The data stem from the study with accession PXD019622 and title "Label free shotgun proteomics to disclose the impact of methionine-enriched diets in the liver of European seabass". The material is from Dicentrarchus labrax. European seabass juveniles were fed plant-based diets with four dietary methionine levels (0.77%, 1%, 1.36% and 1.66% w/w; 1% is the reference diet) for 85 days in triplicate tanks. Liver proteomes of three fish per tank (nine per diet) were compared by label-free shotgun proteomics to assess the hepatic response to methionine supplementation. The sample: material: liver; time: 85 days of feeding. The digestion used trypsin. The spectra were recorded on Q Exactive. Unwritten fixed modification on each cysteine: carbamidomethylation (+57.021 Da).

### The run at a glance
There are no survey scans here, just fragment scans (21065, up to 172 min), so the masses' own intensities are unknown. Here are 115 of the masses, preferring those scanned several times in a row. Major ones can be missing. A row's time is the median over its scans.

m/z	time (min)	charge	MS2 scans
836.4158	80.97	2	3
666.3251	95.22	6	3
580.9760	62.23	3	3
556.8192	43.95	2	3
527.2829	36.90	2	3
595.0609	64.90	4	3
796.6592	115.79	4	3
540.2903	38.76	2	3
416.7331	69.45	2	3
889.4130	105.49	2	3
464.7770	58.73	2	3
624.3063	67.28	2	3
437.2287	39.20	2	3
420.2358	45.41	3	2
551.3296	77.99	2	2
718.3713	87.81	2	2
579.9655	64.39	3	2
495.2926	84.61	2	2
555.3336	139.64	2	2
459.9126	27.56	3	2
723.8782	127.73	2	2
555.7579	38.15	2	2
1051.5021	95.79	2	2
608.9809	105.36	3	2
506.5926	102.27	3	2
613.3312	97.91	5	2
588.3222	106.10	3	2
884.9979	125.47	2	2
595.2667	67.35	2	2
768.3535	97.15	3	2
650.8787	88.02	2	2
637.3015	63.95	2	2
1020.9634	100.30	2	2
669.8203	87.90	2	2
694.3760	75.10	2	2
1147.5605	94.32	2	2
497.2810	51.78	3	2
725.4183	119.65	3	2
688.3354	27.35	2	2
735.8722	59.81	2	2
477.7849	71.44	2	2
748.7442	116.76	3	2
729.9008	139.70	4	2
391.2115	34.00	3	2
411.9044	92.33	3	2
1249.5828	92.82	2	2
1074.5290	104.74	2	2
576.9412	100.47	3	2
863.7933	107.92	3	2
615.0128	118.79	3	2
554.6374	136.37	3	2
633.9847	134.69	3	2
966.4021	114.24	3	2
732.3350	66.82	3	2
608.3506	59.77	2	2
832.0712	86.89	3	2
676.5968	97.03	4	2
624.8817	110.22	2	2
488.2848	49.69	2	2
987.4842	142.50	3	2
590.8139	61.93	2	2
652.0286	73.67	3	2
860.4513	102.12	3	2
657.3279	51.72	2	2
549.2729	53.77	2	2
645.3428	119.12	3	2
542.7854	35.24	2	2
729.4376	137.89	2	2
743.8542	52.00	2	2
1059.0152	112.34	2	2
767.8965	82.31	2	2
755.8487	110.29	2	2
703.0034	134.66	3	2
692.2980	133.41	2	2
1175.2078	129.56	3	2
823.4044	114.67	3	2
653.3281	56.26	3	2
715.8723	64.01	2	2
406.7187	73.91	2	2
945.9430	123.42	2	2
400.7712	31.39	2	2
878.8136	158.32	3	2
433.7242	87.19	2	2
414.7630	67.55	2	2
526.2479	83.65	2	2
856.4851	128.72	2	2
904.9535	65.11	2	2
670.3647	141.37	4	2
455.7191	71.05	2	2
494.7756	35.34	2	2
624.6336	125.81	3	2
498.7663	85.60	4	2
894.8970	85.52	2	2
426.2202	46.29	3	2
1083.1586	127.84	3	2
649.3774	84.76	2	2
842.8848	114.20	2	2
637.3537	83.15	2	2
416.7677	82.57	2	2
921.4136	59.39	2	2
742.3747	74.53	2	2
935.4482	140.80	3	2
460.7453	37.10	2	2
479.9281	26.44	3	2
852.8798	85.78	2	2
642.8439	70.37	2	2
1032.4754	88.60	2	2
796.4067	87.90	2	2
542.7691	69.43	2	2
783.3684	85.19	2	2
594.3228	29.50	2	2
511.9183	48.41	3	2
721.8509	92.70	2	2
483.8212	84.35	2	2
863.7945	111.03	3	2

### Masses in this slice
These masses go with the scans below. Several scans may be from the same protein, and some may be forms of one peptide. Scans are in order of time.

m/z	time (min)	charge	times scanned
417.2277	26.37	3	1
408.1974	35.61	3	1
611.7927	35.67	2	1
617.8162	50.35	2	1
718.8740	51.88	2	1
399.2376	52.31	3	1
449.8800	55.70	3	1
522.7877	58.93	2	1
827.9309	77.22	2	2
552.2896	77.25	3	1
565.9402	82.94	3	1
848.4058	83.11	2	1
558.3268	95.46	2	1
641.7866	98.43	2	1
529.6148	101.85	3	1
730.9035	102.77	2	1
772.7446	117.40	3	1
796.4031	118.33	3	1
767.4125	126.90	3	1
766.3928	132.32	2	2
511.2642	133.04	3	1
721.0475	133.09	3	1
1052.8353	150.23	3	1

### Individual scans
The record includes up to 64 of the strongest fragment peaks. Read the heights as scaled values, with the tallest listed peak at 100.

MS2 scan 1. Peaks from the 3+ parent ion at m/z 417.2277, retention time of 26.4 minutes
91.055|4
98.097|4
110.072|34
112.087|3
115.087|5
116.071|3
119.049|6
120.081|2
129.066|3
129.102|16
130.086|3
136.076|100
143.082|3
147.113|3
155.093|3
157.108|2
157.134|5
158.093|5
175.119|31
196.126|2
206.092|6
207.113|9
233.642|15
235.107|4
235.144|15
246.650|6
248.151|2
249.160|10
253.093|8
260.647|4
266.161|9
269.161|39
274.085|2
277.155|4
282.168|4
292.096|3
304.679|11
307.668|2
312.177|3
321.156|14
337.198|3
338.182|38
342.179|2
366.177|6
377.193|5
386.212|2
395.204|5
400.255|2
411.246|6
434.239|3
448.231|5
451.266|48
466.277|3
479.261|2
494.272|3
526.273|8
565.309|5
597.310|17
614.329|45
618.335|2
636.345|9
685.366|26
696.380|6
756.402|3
Labelled peaks: 175.119 (y1 +R); 338.182 (y2 +Y); 451.266 (y3 +L); 614.329 (y4 +Y); 307.668 (y4(2+)); 685.366 (y5 +A); 756.402 (y6 +A); 266.161 (b2 +HK); 395.204 (b3 +E); 494.272 (b4 +V); 565.309 (b5 +A); 636.345 (b6 +A); 157.108 (y1-H2O); 158.093 (y1-NH3); 321.156 (y2-NH3); 434.239 (y3-NH3); 248.151 (b2-H2O); 377.193 (b3-H2O); 618.335 (b6-H2O); 466.277 (a4); 115.087 (AA-CO internal); 143.082 (AA internal); 207.113 (AY-CO internal); 235.107 (AY internal); 249.160 (YL-CO internal); 277.155 (YL internal); 110.072 (immonium H); 112.087 (immonium R-NH3); 136.076 (immonium Y)
Peptide call: HKEVAAYLYR
How sure: 99%
Source protein: Alanine--glyoxylate aminotransferase (A0A8C4EA06)

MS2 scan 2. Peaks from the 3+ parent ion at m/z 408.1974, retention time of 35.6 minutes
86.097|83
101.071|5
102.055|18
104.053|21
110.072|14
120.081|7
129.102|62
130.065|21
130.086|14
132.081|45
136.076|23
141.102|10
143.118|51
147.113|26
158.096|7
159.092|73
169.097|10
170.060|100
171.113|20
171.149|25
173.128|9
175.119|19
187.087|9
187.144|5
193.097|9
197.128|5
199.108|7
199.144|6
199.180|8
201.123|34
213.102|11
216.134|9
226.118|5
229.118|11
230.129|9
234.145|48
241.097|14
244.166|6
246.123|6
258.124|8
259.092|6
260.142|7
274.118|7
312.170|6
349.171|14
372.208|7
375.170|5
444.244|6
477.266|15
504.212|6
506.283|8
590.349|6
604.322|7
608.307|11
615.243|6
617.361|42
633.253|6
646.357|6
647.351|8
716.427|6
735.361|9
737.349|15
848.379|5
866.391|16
Labelled peaks: 147.113 (y1 +K); 234.145 (y2 +S); 349.171 (y3 +D); 477.266 (y4 +K); 608.307 (y5 +M); 737.349 (y6 +E); 866.391 (y7 +E); 258.124 (b2 +WA); 129.102 (y1-H2O); 130.086 (y1-NH3); 216.134 (y2-H2O); 848.379 (y7-H2O); 230.129 (a2); 375.170 (MKD internal); 504.212 (EMKD internal); 102.055 (immonium E); 104.053 (immonium M); 159.092 (immonium W)
Peptide call: WAVEEMKDSK
How sure: 99%
Source protein: Calnexin (canx, A0A8C4NQV1)

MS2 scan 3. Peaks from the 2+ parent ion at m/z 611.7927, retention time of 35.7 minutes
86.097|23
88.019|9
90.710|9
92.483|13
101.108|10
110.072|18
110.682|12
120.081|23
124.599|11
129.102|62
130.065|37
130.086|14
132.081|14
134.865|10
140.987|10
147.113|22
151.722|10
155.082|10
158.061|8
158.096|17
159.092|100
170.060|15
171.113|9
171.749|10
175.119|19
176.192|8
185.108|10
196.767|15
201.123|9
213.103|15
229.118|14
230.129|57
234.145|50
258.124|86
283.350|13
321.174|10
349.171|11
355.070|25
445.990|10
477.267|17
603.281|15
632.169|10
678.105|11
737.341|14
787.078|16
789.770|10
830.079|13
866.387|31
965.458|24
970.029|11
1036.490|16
Same neutral mass as scan 2, at another charge and at about the same time. Recurring here: scan 2's b2, y1, y2, y3, y4, y6 and y7.
Labelled peaks: 147.113 (y1 +K); 234.145 (y2 +S); 349.171 (y3 +D); 477.267 (y4 +K); 737.341 (y6 +EM); 866.387 (y7 +E); 965.458 (y8 +V); 1036.490 (y9 +A); 258.124 (b2 +WA); 129.102 (y1-H2O); 130.086 (y1-NH3); 230.129 (a2); 603.281 (precursor-NH3(2+)); 171.113 (AV internal); 201.123 (VE-CO internal); 229.118 (VE internal); 101.108 (immonium K); 159.092 (immonium W)
Peptide call: WAVEEMKDSK
How sure: 99%
Source protein: Calnexin (canx, A0A8C4NQV1)

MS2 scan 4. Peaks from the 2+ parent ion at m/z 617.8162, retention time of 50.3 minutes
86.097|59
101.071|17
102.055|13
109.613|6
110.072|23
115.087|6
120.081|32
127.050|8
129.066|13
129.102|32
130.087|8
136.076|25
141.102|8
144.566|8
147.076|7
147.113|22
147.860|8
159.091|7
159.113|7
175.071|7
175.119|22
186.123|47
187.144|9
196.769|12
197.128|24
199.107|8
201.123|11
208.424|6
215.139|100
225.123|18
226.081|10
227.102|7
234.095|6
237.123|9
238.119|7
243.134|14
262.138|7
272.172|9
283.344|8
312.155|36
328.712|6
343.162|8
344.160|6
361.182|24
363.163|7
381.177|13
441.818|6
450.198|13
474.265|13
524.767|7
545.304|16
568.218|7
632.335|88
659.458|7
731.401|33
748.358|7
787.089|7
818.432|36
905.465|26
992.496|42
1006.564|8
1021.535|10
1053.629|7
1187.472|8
Labelled peaks: 175.119 (y1 +R); 361.182 (y3 +GE); 474.265 (y4 +L); 545.304 (y5 +A); 632.335 (y6 +S); 731.401 (y7 +V); 818.432 (y8 +S); 905.465 (y9 +S); 992.496 (y10 +S); 243.134 (b2 +EL); 225.123 (b2-H2O); 312.155 (b3-H2O); 102.055 (a1); 215.139 (a2); 147.076 (SS-CO internal); 175.071 (SS internal); 201.123 (LS internal); 86.097 (immonium L/I)
Peptide call: ELSSSVSALGER
How sure: 99%
Source protein: Microtubule-actin cross-linking factor 1 (macf1a, A0A8C4I9L4)

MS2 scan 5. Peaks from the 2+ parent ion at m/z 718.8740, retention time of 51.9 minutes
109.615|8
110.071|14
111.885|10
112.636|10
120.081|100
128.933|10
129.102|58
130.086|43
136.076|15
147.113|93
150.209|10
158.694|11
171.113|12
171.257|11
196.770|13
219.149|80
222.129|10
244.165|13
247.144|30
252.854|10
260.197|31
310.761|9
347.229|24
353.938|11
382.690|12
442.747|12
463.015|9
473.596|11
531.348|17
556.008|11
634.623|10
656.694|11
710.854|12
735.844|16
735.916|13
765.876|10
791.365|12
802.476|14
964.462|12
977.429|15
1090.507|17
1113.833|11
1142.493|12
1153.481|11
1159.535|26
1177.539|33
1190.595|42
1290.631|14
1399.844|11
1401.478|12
Labelled peaks: 147.113 (y1 +K); 260.197 (y2 +L); 347.229 (y3 +S); 531.348 (y5 +AL); 802.476 (y7 +RD); 1190.595 (y11); 247.144 (b2 +FV); 791.365 (b7); 977.429 (b9 +DA); 1090.507 (b10 +L); 1177.539 (b11 +S); 1290.631 (b12 +L); 129.102 (y1-H2O); 130.086 (y1-NH3); 1159.535 (b11-H2O); 219.149 (a2); 120.081 (immonium F)
Peptide call: FVGESDRDALSLK
How sure: 99%
Source protein: Heat shock protein 4b (hspa4b, A0A8C4DUU6)

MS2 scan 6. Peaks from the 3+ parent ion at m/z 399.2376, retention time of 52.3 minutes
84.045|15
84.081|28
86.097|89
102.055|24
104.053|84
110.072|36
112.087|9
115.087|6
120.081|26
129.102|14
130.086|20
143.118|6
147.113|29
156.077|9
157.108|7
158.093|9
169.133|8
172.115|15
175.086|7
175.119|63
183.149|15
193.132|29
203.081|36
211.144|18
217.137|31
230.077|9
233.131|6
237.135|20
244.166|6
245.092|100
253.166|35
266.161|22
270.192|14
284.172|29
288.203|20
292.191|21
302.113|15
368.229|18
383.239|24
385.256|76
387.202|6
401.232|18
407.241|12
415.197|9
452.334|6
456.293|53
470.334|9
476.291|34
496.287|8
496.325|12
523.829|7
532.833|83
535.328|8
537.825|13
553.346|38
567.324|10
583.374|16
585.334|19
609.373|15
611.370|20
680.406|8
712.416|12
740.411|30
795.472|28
Labelled peaks: 175.119 (y1 +R); 288.203 (y2 +L); 385.256 (y3 +P); 193.132 (y3(2+)); 456.293 (y4 +A); 585.334 (y5 +E); 795.472 (y7 +PL); 476.291 (y8(2+) +R); 532.833 (y9(2+) +L); 401.232 (b3 +MLR); 611.370 (b5 +PL); 740.411 (b6 +E); 157.108 (y1-H2O); 158.093 (y1-NH3); 270.192 (y2-H2O); 368.229 (y3-NH3); 567.324 (y5-H2O); 680.406 (y6-H2O); 523.829 (y9-H2O(2+)); 217.137 (a2); 583.374 (a5); 712.416 (a6); 183.149 (PL-CO internal); 211.144 (PL internal); 496.287 (RPLE internal); 84.045 (immonium E-H2O); 86.097 (immonium L/I); 102.055 (immonium E); 104.053 (immonium M); 112.087 (immonium R-NH3)
Peptide call: MLRPLEAPLR
How sure: 99%
Source protein: Alanine--glyoxylate aminotransferase (A0A8C4EA06)

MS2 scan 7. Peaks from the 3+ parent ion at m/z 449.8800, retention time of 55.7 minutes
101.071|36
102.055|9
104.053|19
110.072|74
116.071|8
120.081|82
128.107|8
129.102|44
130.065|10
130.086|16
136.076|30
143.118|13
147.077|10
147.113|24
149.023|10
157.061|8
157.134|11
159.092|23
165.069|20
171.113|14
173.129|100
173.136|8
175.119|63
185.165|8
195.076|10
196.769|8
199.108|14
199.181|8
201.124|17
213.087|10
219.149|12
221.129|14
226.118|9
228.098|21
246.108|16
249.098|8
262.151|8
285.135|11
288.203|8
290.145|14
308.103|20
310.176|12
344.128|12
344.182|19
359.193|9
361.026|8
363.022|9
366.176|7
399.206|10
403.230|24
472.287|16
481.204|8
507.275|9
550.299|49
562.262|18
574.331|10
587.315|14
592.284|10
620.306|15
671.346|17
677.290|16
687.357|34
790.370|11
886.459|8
Labelled peaks: 175.119 (y1 +R); 290.145 (y2 +D); 403.230 (y3 +I); 550.299 (y4 +F); 687.357 (y5 +H); 344.182 (y5(2+)); 886.459 (y7 +AQ); 399.206 (y6-H2O(2+)); 592.284 (y9-NH3(2+)); 101.071 (immonium Q); 104.053 (immonium M); 110.072 (immonium H); 120.081 (immonium F); 159.092 (immonium W)
Peptide call: M[Oxidation]QWAQHFIDR
How sure: 98%
Source protein: Maleylacetoacetate isomerase (gstz1, A0A8P4G375)

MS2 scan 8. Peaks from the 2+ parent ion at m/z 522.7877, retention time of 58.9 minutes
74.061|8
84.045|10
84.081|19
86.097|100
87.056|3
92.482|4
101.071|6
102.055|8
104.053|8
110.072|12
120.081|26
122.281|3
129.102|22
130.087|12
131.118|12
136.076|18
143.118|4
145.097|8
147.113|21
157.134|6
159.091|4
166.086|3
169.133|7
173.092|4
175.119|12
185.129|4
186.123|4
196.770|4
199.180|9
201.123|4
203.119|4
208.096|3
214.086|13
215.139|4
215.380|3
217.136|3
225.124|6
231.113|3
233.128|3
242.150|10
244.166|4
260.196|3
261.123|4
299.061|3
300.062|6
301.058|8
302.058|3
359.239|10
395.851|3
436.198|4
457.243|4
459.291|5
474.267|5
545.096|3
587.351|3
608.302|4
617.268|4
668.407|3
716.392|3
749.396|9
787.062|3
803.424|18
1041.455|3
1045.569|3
Labelled peaks: 175.119 (y1 +R); 359.239 (y3 +AL); 474.267 (y4 +D); 587.351 (y5 +L); 716.392 (y6 +E); 803.424 (y7 +S); 242.150 (b2 +LQ); 457.243 (y4-NH3); 225.124 (b2-NH3); 84.045 (immonium E-H2O); 86.097 (immonium L/I); 101.071 (immonium Q); 102.055 (immonium E)
Peptide call: LQSELDALR
How sure: 99%
Source protein: Microtubule-actin cross-linking factor 1 (macf1a, A0A8C4I9L4)

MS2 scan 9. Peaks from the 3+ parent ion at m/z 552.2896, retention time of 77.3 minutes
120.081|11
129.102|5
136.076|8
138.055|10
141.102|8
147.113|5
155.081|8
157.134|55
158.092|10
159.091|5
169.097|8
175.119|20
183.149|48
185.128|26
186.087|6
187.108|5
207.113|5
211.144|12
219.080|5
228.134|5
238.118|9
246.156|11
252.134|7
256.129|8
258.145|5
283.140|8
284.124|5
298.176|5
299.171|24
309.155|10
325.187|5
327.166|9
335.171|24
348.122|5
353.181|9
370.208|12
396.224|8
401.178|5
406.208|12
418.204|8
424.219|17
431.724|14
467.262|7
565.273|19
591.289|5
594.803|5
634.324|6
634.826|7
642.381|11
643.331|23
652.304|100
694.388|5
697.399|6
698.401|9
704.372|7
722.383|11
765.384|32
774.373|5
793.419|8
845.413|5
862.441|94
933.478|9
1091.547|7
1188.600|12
Labelled peaks: 175.119 (y1 +R); 418.204 (y3 +NE); 565.273 (y4 +F); 283.140 (y4(2+)); 652.304 (y5 +S); 765.384 (y6 +I); 862.441 (y7 +P); 431.724 (y7(2+)); 933.478 (y8 +A); 1091.547 (y10 +GT); 1188.600 (y11 +P); 594.803 (y11(2+)); 643.331 (y12(2+) +P); 185.128 (b2 +AL); 299.171 (b3 +N); 370.208 (b4 +A); 467.262 (b5 +P); 722.383 (b8 +PGT); 793.419 (b9 +A); 158.092 (y1-NH3); 401.178 (y3-NH3); 845.413 (y7-NH3); 634.324 (y12-H2O(2+)); 353.181 (b4-NH3); 704.372 (b8-H2O); 157.134 (a2); 694.388 (a8); 141.102 (AP-CO internal); 155.081 (PG internal); 169.097 (AP internal); 183.149 (PI-CO internal); 186.087 (NA internal); 211.144 (PI internal); 228.134 (LN internal); 238.118 (PGT-H2O internal); 252.134 (PPG internal); 256.129 (PGT internal); 298.176 (PIS internal); 327.166 (PGTA internal); 396.224 (LNAP internal); 424.219 (PPGTA internal); 120.081 (immonium F); 634.826 (y12-H2O(2+) isotope)
Peptide call: ALNAPPGTAPISFNER
How sure: 99%
Source protein: Alanine--glyoxylate aminotransferase (A0A8C4EA06)

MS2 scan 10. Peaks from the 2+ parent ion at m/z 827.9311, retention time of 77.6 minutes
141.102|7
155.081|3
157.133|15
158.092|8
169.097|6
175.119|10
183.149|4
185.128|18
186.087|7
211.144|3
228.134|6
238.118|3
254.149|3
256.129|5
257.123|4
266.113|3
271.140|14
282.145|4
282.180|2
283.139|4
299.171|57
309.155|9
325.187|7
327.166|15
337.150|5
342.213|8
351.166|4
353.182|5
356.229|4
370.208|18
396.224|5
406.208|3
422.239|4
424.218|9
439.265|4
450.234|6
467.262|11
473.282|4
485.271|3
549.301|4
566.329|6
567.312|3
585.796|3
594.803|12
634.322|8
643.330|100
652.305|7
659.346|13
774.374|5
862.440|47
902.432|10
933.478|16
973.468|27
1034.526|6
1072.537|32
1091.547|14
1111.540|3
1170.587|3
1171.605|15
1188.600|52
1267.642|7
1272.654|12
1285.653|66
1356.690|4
Same neutral mass as scan 9, in a different charge state and at about the same time. The peaks in common include that scan's y1, y5, y7, y8, y10, y11, y11(2+) and y12(2+).
Labelled peaks: 175.119 (y1 +R); 652.305 (y5); 862.440 (y7 +PI); 933.478 (y8 +A); 1034.526 (y9 +T); 1091.547 (y10 +G); 1188.600 (y11 +P); 594.803 (y11(2+)); 1285.653 (y12 +P); 643.330 (y12(2+)); 1356.690 (y13 +A); 185.128 (b2 +AL); 299.171 (b3 +N); 370.208 (b4 +A); 467.262 (b5 +P); 158.092 (y1-NH3); 1170.587 (y11-H2O); 585.796 (y11-H2O(2+)); 1267.642 (y12-H2O); 634.322 (y12-H2O(2+)); 282.145 (b3-NH3); 353.182 (b4-NH3); 450.234 (b5-NH3); 157.133 (a2); 342.213 (a4); 439.265 (a5); 141.102 (AP-CO internal); 155.081 (PG internal); 169.097 (AP internal); 183.149 (PI-CO internal); 186.087 (NA internal); 211.144 (PI internal); 228.134 (LN internal); 238.118 (PGT-H2O internal); 256.129 (PGT internal); 282.180 (API internal); 283.139 (NAP internal); 327.166 (PGTA internal); 396.224 (LNAP internal); 424.218 (PPGTA internal)
Peptide call: ALNAPPGTAPISFNER
How sure: 99%
Source protein: Alanine--glyoxylate aminotransferase (A0A8C4EA06)

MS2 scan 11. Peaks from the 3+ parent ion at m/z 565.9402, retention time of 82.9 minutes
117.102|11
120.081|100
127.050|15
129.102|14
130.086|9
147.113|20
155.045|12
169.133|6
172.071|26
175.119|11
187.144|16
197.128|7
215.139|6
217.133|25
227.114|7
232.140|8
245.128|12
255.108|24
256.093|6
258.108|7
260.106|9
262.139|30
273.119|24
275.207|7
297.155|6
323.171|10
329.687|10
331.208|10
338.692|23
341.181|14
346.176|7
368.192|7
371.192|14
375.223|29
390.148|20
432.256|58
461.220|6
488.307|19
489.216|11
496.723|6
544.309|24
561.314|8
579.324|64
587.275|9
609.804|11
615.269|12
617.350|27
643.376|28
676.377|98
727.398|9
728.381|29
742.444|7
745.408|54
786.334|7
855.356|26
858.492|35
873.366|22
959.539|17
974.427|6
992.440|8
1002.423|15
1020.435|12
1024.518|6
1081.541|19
Labelled peaks: 175.119 (y1 +R); 232.140 (y2 +G); 331.208 (y3 +V); 432.256 (y4 +T); 579.324 (y5 +F); 676.377 (y6 +P); 338.692 (y6(2+)); 1024.518 (y10); 1081.541 (y11 +G); 609.804 (y12(2+) +H); 260.106 (b2 +VC); 615.269 (b5 +FAH); 786.334 (b8 +GGG); 873.366 (b9 +S); 1020.435 (b10 +F); 561.314 (y5-H2O); 329.687 (y6-H2O(2+)); 855.356 (b9-H2O); 1002.423 (b10-H2O); 587.275 (a5); 992.440 (a10); 172.071 (GGG internal); 217.133 (FP-CO internal); 245.128 (FP internal); 346.176 (PFT internal); 120.081 (immonium F)
Peptide call: VCFAHGGGSFPFTVGR
How sure: 99%
Source protein: 2-amino-3-carboxymuconate-6-semialdehyde decarboxylase (acmsd, A0A8C4F9M6)

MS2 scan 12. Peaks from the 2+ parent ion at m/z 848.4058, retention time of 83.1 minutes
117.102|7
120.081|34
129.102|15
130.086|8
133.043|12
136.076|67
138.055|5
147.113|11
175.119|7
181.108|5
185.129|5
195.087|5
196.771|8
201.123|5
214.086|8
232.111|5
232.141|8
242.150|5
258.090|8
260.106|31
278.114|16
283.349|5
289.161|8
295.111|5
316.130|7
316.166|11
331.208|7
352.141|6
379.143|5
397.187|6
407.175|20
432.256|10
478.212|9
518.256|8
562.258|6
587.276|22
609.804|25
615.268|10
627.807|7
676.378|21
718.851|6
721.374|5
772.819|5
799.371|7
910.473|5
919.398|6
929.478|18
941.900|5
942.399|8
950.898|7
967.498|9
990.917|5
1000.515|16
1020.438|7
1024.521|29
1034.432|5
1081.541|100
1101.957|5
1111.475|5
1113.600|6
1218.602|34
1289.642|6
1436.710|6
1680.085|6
Same neutral mass as scan 11, at another charge and at about the same time. Shared peaks include that scan's y1, y2, y3, y4, y6, y10, y11 and y12(2+).
Labelled peaks: 175.119 (y1 +R); 232.141 (y2 +G); 331.208 (y3 +V); 432.256 (y4 +T); 676.378 (y6 +PF); 910.473 (y8 +SF); 967.498 (y9 +G); 1024.521 (y10 +G); 1081.541 (y11 +G); 1218.602 (y12 +H); 609.804 (y12(2+)); 1289.642 (y13 +A); 1436.710 (y14 +F); 718.851 (y14(2+)); 260.106 (b2 +VC); 407.175 (b3 +F); 478.212 (b4 +A); 615.268 (b5 +H); 1020.438 (b10); 232.111 (a2); 587.276 (a5); 195.087 (HG internal); 201.123 (TV internal); 379.143 (CFA internal); 120.081 (immonium F); 133.043 (immonium C(cam))
Peptide call: VCFAHGGGSFPFTVGR
How sure: 99%
Source protein: 2-amino-3-carboxymuconate-6-semialdehyde decarboxylase (acmsd, A0A8C4F9M6)

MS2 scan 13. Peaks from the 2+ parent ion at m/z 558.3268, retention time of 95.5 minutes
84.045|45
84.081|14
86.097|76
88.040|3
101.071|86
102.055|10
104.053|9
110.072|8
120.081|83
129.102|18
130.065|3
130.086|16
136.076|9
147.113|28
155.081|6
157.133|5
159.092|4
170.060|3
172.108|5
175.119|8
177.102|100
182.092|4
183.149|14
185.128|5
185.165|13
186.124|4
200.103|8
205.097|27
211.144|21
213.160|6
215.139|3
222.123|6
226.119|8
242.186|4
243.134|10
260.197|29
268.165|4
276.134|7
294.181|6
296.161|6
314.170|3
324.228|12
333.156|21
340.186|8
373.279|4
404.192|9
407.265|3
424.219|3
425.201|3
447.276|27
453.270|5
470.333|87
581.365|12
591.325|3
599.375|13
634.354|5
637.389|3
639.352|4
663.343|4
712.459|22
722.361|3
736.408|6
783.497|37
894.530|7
Labelled peaks: 147.113 (y1 +K); 260.197 (y2 +L); 373.279 (y3 +I); 470.333 (y4 +P); 599.375 (y5 +E); 712.459 (y6 +L); 783.497 (y7 +A); 205.097 (b2 +GF); 333.156 (b3 +Q); 404.192 (b4 +A); 129.102 (y1-H2O); 130.086 (y1-NH3); 242.186 (y2-H2O); 581.365 (y5-H2O); 894.530 (y8-NH3); 447.276 (y8-H2O(2+)); 177.102 (a2); 157.133 (AL-CO internal); 172.108 (QA-CO internal); 183.149 (PI-CO internal); 185.128 (AL internal); 200.103 (QA internal); 211.144 (PI internal); 215.139 (LE-CO internal); 243.134 (LE internal); 276.134 (FQ internal); 296.161 (ALE-H2O internal); 314.170 (ALE internal); 324.228 (PIL internal); 340.186 (LEP internal); 453.270 (LEPI internal); 84.045 (immonium E-H2O); 84.081 (immonium K-NH3); 86.097 (immonium L/I); 101.071 (immonium Q); 102.055 (immonium E); 120.081 (immonium F)
Peptide call: GFQALEPILK
How sure: 99%
Source protein: Maleylacetoacetate isomerase (gstz1, A0A8P4G375)

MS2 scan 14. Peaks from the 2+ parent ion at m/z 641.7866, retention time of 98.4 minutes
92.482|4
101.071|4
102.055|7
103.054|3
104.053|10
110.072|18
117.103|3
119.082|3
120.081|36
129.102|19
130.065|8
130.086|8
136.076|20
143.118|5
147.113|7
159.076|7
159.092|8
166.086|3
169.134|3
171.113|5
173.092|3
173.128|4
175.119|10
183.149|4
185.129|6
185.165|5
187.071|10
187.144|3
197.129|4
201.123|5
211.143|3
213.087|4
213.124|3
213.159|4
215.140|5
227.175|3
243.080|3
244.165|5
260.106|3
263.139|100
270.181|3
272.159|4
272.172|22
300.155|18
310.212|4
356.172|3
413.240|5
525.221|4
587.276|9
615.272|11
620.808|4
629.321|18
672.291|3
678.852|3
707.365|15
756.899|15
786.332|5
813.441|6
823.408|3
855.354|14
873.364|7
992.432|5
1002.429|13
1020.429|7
Against scan 12, this peptide measures about 413.24 Da lighter. Shared peaks include scan 12's b2, b5 and b10. Moved by the same mass: that scan's y6 to 263.139 (y2 here).
Labelled peaks: 166.086 (y1 +F); 263.139 (y2 +P); 260.106 (b2 +VC); 615.272 (b5 +FAH); 672.291 (b6 +G); 786.332 (b8 +GG); 873.364 (b9 +S); 1020.429 (b10 +F); 855.354 (b9-H2O); 1002.429 (b10-H2O); 587.276 (a5); 992.432 (a10); 356.172 (FAH internal); 110.072 (immonium H); 120.081 (immonium F)
Peptide call: VCFAHGGGSFPF
How sure: 99%
Source protein: 2-amino-3-carboxymuconate-6-semialdehyde decarboxylase (acmsd, A0A8C4F9M6)

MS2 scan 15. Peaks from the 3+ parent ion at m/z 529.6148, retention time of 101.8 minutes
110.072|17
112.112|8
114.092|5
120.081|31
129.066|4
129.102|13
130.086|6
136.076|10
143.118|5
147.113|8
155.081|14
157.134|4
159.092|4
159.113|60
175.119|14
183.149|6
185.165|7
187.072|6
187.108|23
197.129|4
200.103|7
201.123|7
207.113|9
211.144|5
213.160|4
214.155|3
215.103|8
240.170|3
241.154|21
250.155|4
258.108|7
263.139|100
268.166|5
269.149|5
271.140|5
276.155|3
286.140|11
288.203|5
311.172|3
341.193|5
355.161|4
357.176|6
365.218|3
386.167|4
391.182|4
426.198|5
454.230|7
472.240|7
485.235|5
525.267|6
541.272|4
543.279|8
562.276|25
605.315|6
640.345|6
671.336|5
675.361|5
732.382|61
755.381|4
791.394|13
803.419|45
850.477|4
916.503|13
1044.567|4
Labelled peaks: 175.119 (y1 +R); 288.203 (y2 +L); 562.276 (y4 +NC); 675.361 (y5 +L); 732.382 (y6 +G); 803.419 (y7 +A); 916.503 (y8 +I); 1044.567 (y9 +Q); 187.108 (b2 +SV); 472.240 (b5 +VDA); 543.279 (b6 +A); 671.336 (b7 +Q); 268.166 (b3-H2O); 454.230 (b5-H2O); 525.267 (b6-H2O); 159.113 (a2); 129.066 (AG internal); 187.072 (DA internal); 200.103 (AQ internal); 215.103 (VD internal); 258.108 (DAA internal); 271.140 (AAQ internal); 286.140 (VDA internal); 357.176 (VDAA internal); 386.167 (DAAQ internal)
Peptide call: SVVDAAQIAGLNCLR
How sure: 99%
Source protein: Heat shock protein 4b (hspa4b, A0A8C4DUU6)

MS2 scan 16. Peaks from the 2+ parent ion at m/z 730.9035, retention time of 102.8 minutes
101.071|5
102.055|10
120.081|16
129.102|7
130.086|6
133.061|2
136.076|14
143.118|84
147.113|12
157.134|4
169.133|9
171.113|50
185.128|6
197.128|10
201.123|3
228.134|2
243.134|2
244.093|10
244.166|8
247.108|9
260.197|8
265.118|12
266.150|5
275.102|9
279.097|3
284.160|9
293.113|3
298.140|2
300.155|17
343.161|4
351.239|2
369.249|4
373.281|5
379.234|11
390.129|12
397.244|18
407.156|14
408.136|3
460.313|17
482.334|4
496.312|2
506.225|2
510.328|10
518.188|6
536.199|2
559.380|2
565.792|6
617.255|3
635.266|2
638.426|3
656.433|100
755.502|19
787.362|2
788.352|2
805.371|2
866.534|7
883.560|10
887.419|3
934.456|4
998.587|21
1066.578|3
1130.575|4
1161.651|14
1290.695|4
Labelled peaks: 147.113 (y1 +K); 260.197 (y2 +I); 373.281 (y3 +L); 460.313 (y4 +S); 559.380 (y5 +V); 656.433 (y6 +P); 755.502 (y7 +V); 883.560 (y8 +Q); 998.587 (y9 +D); 1161.651 (y10 +Y); 1290.695 (y11 +E); 171.113 (b2 +GI); 300.155 (b3 +E); 805.371 (b7); 129.102 (y1-H2O); 130.086 (y1-NH3); 638.426 (y6-H2O); 369.249 (y7-H2O(2+)); 866.534 (y8-NH3); 787.362 (b7-H2O); 788.352 (b7-NH3); 143.118 (a2); 169.133 (VP-CO internal); 197.128 (VP internal); 201.123 (SL internal); 228.134 (QV internal); 243.134 (IE internal); 244.093 (DQ internal); 265.118 (EY-CO internal); 266.150 (PVS-H2O internal); 275.102 (EY-H2O internal); 279.097 (YD internal); 284.160 (PVS internal); 293.113 (EY internal); 343.161 (DQV internal); 397.244 (PVSL internal); 407.156 (YDQ internal); 506.225 (YDQV internal); 510.328 (PVSLI internal); 536.199 (EYDQ internal); 101.071 (immonium Q); 102.055 (immonium E); 136.076 (immonium Y)
Peptide call: GIEYDQVPVSLIK
How sure: 99%
Source protein: Maleylacetoacetate isomerase (gstz1, A0A8P4G375)

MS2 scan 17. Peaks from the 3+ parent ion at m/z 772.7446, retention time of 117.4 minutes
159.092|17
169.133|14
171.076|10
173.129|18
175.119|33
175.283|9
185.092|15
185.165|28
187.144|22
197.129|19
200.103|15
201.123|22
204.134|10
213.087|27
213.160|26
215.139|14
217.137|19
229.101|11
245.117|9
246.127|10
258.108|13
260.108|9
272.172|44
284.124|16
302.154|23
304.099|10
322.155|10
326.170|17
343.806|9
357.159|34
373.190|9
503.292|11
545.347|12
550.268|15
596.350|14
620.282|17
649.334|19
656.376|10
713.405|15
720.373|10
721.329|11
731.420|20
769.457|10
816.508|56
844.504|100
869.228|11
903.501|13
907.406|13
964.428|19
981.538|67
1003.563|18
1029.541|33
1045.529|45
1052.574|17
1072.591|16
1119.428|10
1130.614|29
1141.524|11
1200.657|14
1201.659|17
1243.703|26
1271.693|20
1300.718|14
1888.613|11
Labelled peaks: 175.119 (y1 +R); 322.155 (y2 +M[Oxidation]); 550.268 (y4 +VE); 649.334 (y5 +V); 720.373 (y6 +A); 1045.529 (y9 +PDL); 731.420 (b7); 844.504 (b8 +L); 1072.591 (b10 +PM); 1200.657 (b11 +Q); 1271.693 (b12 +A); 656.376 (y6-CH4SO); 769.457 (y7-CH4SO); 981.538 (y9-CH4SO); 1052.574 (y10-CH4SO); 713.405 (b7-H2O); 816.508 (a8); 1243.703 (a12); 284.124 (APD internal); 326.170 (PDL internal); 357.159 (PMQ internal); 1201.659 (b11 isotope)
Peptide call: RFVGLGTLPMQAPDLAVVEM[Oxidation]R
How sure: 99%
Source protein: 2-amino-3-carboxymuconate-6-semialdehyde decarboxylase (acmsd, A0A8C4F9M6)

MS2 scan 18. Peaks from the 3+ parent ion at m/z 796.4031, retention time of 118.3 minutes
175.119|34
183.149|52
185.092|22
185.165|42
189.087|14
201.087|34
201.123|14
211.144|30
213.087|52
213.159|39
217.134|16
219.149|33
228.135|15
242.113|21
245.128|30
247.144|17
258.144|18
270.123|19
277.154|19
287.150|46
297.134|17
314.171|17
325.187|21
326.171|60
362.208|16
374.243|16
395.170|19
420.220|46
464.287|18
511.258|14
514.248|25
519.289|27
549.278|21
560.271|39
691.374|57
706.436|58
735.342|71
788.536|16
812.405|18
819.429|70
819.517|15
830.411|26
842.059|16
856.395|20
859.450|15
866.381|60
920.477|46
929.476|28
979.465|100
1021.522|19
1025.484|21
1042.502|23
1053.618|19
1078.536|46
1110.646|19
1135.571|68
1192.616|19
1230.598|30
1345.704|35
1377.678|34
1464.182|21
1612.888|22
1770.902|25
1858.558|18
Labelled peaks: 175.119 (y1 +R); 420.220 (y4 +SSA); 519.289 (y5 +V); 691.374 (y7 +TA); 819.429 (y8 +Q); 920.477 (y9 +T); 1021.522 (y10 +T); 1135.571 (y11 +N); 1345.704 (y13 +PI); 1042.502 (b9); 297.134 (b2-H2O); 395.170 (b3-NH3); 856.395 (b7-H2O); 1025.484 (b9-NH3); 287.150 (a2); 258.144 (AVS internal); 325.187 (PIN internal); 560.271 (PFISD internal)
Peptide call: QWPFISDPAPINTTQTAVSSAR
How sure: 90%
Source protein: Syntaxin binding protein 2 (stxbp2, A0A8C4H0V9)

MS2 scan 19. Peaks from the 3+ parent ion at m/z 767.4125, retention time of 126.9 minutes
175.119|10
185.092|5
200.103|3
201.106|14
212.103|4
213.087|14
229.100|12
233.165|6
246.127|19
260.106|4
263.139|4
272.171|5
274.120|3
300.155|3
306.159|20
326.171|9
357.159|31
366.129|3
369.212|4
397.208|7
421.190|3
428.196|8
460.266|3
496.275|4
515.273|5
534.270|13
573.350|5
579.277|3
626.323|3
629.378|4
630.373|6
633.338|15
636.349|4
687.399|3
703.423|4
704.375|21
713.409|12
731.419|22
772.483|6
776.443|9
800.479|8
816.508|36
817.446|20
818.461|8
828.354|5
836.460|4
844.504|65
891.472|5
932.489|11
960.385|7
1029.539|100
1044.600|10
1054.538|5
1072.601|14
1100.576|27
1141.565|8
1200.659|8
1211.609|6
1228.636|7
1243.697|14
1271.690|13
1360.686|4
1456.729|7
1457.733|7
Compared with scan 17, this peptide measures about 16.00 Da lighter. Recurring here: that scan's b7, b8, b10, b11, b12 and y1. Moved by the same mass: scan 17's y2 to 306.159, y4 to 534.270, y5 to 633.338, y6 to 704.375, y9 to 1029.539.
Labelled peaks: 175.119 (y1 +R); 306.159 (y2 +M); 534.270 (y4 +VE); 633.338 (y5 +V); 704.375 (y6 +A); 932.489 (y8 +DL); 1029.539 (y9 +P); 515.273 (y9(2+)); 1100.576 (y10 +A); 1228.636 (y11 +Q); 1456.729 (y13 +PM); 460.266 (b4); 573.350 (b5 +L); 630.373 (b6 +G); 731.419 (b7 +T); 844.504 (b8 +L); 1072.601 (b10 +PM); 1200.659 (b11 +Q); 1271.690 (b12 +A); 636.349 (b12(2+)); 1211.609 (y11-NH3); 713.409 (b7-H2O); 703.423 (a7); 816.508 (a8); 1044.600 (a10); 1243.697 (a12); 185.092 (PD-CO internal); 200.103 (QA internal); 201.106 (PM-CO internal); 213.087 (PD internal); 229.100 (PM internal); 260.106 (MQ internal); 300.155 (DLA internal); 326.171 (PDL internal); 357.159 (PMQ internal); 369.212 (GTLP internal); 397.208 (APDL internal); 428.196 (PMQA internal); 496.275 (PDLAV internal); 1457.733 (y13 isotope)
Peptide call: RFVGLGTLPMQAPDLAVVEMR
How sure: 99%
Source protein: 2-amino-3-carboxymuconate-6-semialdehyde decarboxylase (acmsd, A0A8C4F9M6)

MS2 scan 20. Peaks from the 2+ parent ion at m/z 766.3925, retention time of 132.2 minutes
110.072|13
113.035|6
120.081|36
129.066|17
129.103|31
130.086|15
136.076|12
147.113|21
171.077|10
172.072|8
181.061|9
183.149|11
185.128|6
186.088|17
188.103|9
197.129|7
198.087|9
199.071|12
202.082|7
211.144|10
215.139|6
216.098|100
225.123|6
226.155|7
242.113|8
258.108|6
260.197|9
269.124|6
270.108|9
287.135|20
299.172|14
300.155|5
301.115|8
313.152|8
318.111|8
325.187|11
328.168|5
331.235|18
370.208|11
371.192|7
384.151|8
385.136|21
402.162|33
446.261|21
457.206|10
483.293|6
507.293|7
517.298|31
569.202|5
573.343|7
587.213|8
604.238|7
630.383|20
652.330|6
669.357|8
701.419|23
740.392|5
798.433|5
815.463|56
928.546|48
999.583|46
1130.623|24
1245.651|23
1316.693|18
Labelled peaks: 147.113 (y1 +K); 260.197 (y2 +L); 331.235 (y3 +A); 446.261 (y4 +D); 517.298 (y5 +A); 630.383 (y6 +L); 701.419 (y7 +A); 815.463 (y8 +N); 928.546 (y9 +L); 999.583 (y10 +A); 1130.623 (y11 +M); 1245.651 (y12 +D); 1316.693 (y13 +A); 216.098 (b2 +TN); 287.135 (b3 +A); 402.162 (b4 +D); 604.238 (b6 +MA); 129.103 (y1-H2O); 130.086 (y1-NH3); 798.433 (y8-NH3); 198.087 (b2-H2O); 199.071 (b2-NH3); 269.124 (b3-H2O); 270.108 (b3-NH3); 384.151 (b4-H2O); 385.136 (b4-NH3); 587.213 (b6-NH3); 188.103 (a2); 185.128 (AL internal); 186.088 (NA internal); 258.108 (ADA internal); 299.172 (ALN internal); 300.155 (LAD internal); 301.115 (NAD internal); 318.111 (ADM internal); 370.208 (ALNA internal); 371.192 (ALAD internal)
Peptide call: TNADMALNALADALK
How sure: 99%
Source protein: Alanine--glyoxylate aminotransferase (A0A8C4EA06)

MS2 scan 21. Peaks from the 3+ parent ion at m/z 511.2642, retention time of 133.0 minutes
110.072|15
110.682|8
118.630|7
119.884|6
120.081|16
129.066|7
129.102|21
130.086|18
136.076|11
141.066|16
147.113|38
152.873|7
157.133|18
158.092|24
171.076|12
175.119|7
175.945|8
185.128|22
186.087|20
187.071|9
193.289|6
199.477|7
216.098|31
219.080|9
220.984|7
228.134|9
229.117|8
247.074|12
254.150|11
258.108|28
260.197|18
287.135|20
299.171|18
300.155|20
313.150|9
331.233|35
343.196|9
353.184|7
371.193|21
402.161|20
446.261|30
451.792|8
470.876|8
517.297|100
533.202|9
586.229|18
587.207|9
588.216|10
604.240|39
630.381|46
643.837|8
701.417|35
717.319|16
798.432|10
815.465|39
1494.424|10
The same neutral mass as scan 20, in a different charge state. The peaks in common include scan 20's y1, y2, y3, y4, y5, y6, y7 and y8.
Labelled peaks: 147.113 (y1 +K); 260.197 (y2 +L); 331.233 (y3 +A); 446.261 (y4 +D); 517.297 (y5 +A); 630.381 (y6 +L); 701.417 (y7 +A); 815.465 (y8 +N); 216.098 (b2 +TN); 287.135 (b3 +A); 402.161 (b4 +D); 533.202 (b5 +M); 604.240 (b6 +A); 717.319 (b7 +L); 129.102 (y1-H2O); 130.086 (y1-NH3); 798.432 (y8-NH3); 586.229 (b6-H2O); 587.207 (b6-NH3); 157.133 (AL-CO internal); 158.092 (NA-CO internal); 185.128 (AL internal); 186.087 (NA internal); 187.071 (AD internal); 219.080 (DM-CO internal); 228.134 (LN internal); 247.074 (DM internal); 258.108 (ADA internal); 299.171 (ALN internal); 300.155 (LAD internal); 371.193 (ALAD internal)
Peptide call: TNADMALNALADALK
How sure: 99%
Source protein: Alanine--glyoxylate aminotransferase (A0A8C4EA06)

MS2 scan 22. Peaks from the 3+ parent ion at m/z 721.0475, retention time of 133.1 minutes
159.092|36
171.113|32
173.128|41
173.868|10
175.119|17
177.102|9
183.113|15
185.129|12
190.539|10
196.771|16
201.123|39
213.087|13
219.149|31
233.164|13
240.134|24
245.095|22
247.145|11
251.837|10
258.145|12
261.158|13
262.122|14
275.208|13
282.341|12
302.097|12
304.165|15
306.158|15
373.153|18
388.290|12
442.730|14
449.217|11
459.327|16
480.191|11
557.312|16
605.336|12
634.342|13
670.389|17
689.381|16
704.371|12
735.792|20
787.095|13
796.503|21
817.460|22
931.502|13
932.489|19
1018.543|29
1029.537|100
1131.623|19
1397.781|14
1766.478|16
Labelled peaks: 175.119 (y1 +R); 306.158 (y2 +M); 704.371 (y6); 817.460 (y7 +L); 1029.537 (y9 +PD); 247.145 (b2 +FV); 304.165 (b3 +G); 932.489 (b9); 557.312 (b6-H2O); 670.389 (b7-H2O); 219.149 (a2); 373.153 (PM[Oxidation]Q internal)
Peptide call: FVGLGTLPM[Oxidation]QAPDLAVVEMR as its M+1 isotope
How sure: 90%
Source protein: 2-amino-3-carboxymuconate-6-semialdehyde decarboxylase (acmsd, A0A8C4F9M6)

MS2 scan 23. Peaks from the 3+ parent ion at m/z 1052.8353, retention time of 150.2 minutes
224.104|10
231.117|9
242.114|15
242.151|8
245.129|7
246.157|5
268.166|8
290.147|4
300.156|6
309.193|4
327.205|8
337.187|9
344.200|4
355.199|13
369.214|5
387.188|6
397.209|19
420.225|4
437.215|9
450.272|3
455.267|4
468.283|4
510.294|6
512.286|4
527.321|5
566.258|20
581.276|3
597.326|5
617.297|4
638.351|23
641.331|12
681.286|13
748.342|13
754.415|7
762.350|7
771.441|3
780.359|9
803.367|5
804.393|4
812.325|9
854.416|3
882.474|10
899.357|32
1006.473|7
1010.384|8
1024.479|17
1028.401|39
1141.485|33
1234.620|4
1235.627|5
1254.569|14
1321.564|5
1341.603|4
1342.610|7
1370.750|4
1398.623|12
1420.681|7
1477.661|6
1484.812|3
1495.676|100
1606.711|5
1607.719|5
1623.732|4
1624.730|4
Labelled peaks: 290.147 (y2 +DR); 437.215 (y3 +F); 566.258 (y4 +E); 681.286 (y5 +D); 812.325 (y6 +M); 899.357 (y7 +S); 1028.401 (y8 +E); 1141.485 (y9 +I); 1254.569 (y10 +L); 1341.603 (y11 +S); 1398.623 (y12 +G); 1495.676 (y13 +P); 748.342 (y13(2+)); 1623.732 (y14 +Q); 231.117 (b2 +VM); 344.200 (b3 +L); 617.297 (b6 +GTD); 780.359 (b7 +Y); 1024.479 (b9 +PF); 1234.620 (b11 +PL); 1420.681 (b13 +GE); 1010.384 (y8-H2O); 1477.661 (y13-H2O); 1606.711 (y14-NH3); 803.367 (y14-H2O(2+)); 762.350 (b7-H2O); 1006.473 (b9-H2O); 224.104 (PGS-H2O internal); 242.114 (PGS internal); 242.151 (LQ internal); 245.129 (PF internal); 268.166 (PLG internal); 300.156 (LGE internal); 355.199 (PGSL internal); 387.188 (LGTD internal); 397.209 (PLGE internal); 455.267 (PFPL internal); 468.283 (PGSLI internal); 510.294 (PLGEL internal); 512.286 (PFPLG internal); 597.326 (PGSLIE internal); 638.351 (PLGELQ internal); 641.331 (PFPLGE internal); 1235.627 (b11 isotope); 1607.719 (y14-NH3 isotope); 1624.730 (y14 isotope)
Peptide call: VMLGTDYPFPLGELQPGSLIESMDEFDR
How sure: 99%
Source protein: 2-amino-3-carboxymuconate-6-semialdehyde decarboxylase (acmsd, A0A8C4F9M6)

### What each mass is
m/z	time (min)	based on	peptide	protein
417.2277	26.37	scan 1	HKEVAAYLYR	Alanine--glyoxylate aminotransferase (A0A8C4EA06)
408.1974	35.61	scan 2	WAVEEMKDSK	canx
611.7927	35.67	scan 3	WAVEEMKDSK	canx
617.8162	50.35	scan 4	ELSSSVSALGER	macf1a
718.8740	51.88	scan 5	FVGESDRDALSLK	hspa4b
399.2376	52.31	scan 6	MLRPLEAPLR	Alanine--glyoxylate aminotransferase (A0A8C4EA06)
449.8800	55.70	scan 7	M[Oxidation]QWAQHFIDR	gstz1
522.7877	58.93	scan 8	LQSELDALR	macf1a
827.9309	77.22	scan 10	ALNAPPGTAPISFNER	Alanine--glyoxylate aminotransferase (A0A8C4EA06)
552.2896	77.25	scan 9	ALNAPPGTAPISFNER	Alanine--glyoxylate aminotransferase (A0A8C4EA06)
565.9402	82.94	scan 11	VCFAHGGGSFPFTVGR	acmsd
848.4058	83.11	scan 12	VCFAHGGGSFPFTVGR	acmsd
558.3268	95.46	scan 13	GFQALEPILK	gstz1
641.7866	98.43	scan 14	VCFAHGGGSFPF	acmsd
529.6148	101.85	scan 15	SVVDAAQIAGLNCLR	hspa4b
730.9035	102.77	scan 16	GIEYDQVPVSLIK	gstz1
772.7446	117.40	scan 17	RFVGLGTLPMQAPDLAVVEM[Oxidation]R	acmsd
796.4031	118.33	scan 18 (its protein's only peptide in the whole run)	QWPFISDPAPINTTQTAVSSAR	stxbp2 (rests on one peptide)
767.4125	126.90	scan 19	RFVGLGTLPMQAPDLAVVEMR	acmsd
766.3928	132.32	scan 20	TNADMALNALADALK	Alanine--glyoxylate aminotransferase (A0A8C4EA06)
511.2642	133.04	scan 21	TNADMALNALADALK	Alanine--glyoxylate aminotransferase (A0A8C4EA06)
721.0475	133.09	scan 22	FVGLGTLPM[Oxidation]QAPDLAVVEMR as its M+1 isotope	acmsd
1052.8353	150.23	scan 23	VMLGTDYPFPLGELQPGSLIESMDEFDR	acmsd

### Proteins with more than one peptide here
- Scans 1, 6, 9, 10, 20 and 21: 4 peptides of Alanine--glyoxylate aminotransferase (A0A8C4EA06). These scans cover residues 51-60, 247-262, 329-338 and 409-423 of its 430 residues.
- Scans 4 and 8: 2 peptides of Microtubule-actin cross-linking factor 1 (macf1a, A0A8C4I9L4). These scans cover residues 1063-1071 and 4996-5007 of its 7858 residues.
- Scans 5 and 15: 2 peptides of Heat shock protein 4b (hspa4b, A0A8C4DUU6). These scans cover residues 155-169 and 652-664 of its 854 residues.
- Scans 7, 13 and 16: 3 peptides of Maleylacetoacetate isomerase (gstz1, A0A8P4G375). These scans cover residues 29-41 and 128-147 of its 216 residues.
- Scans 11, 12, 14, 17, 19, 22 and 23: 5 peptides of 2-amino-3-carboxymuconate-6-semialdehyde decarboxylase (acmsd, A0A8C4F9M6). These scans cover residues 110-130, 220-235 and 286-313 of its 336 residues.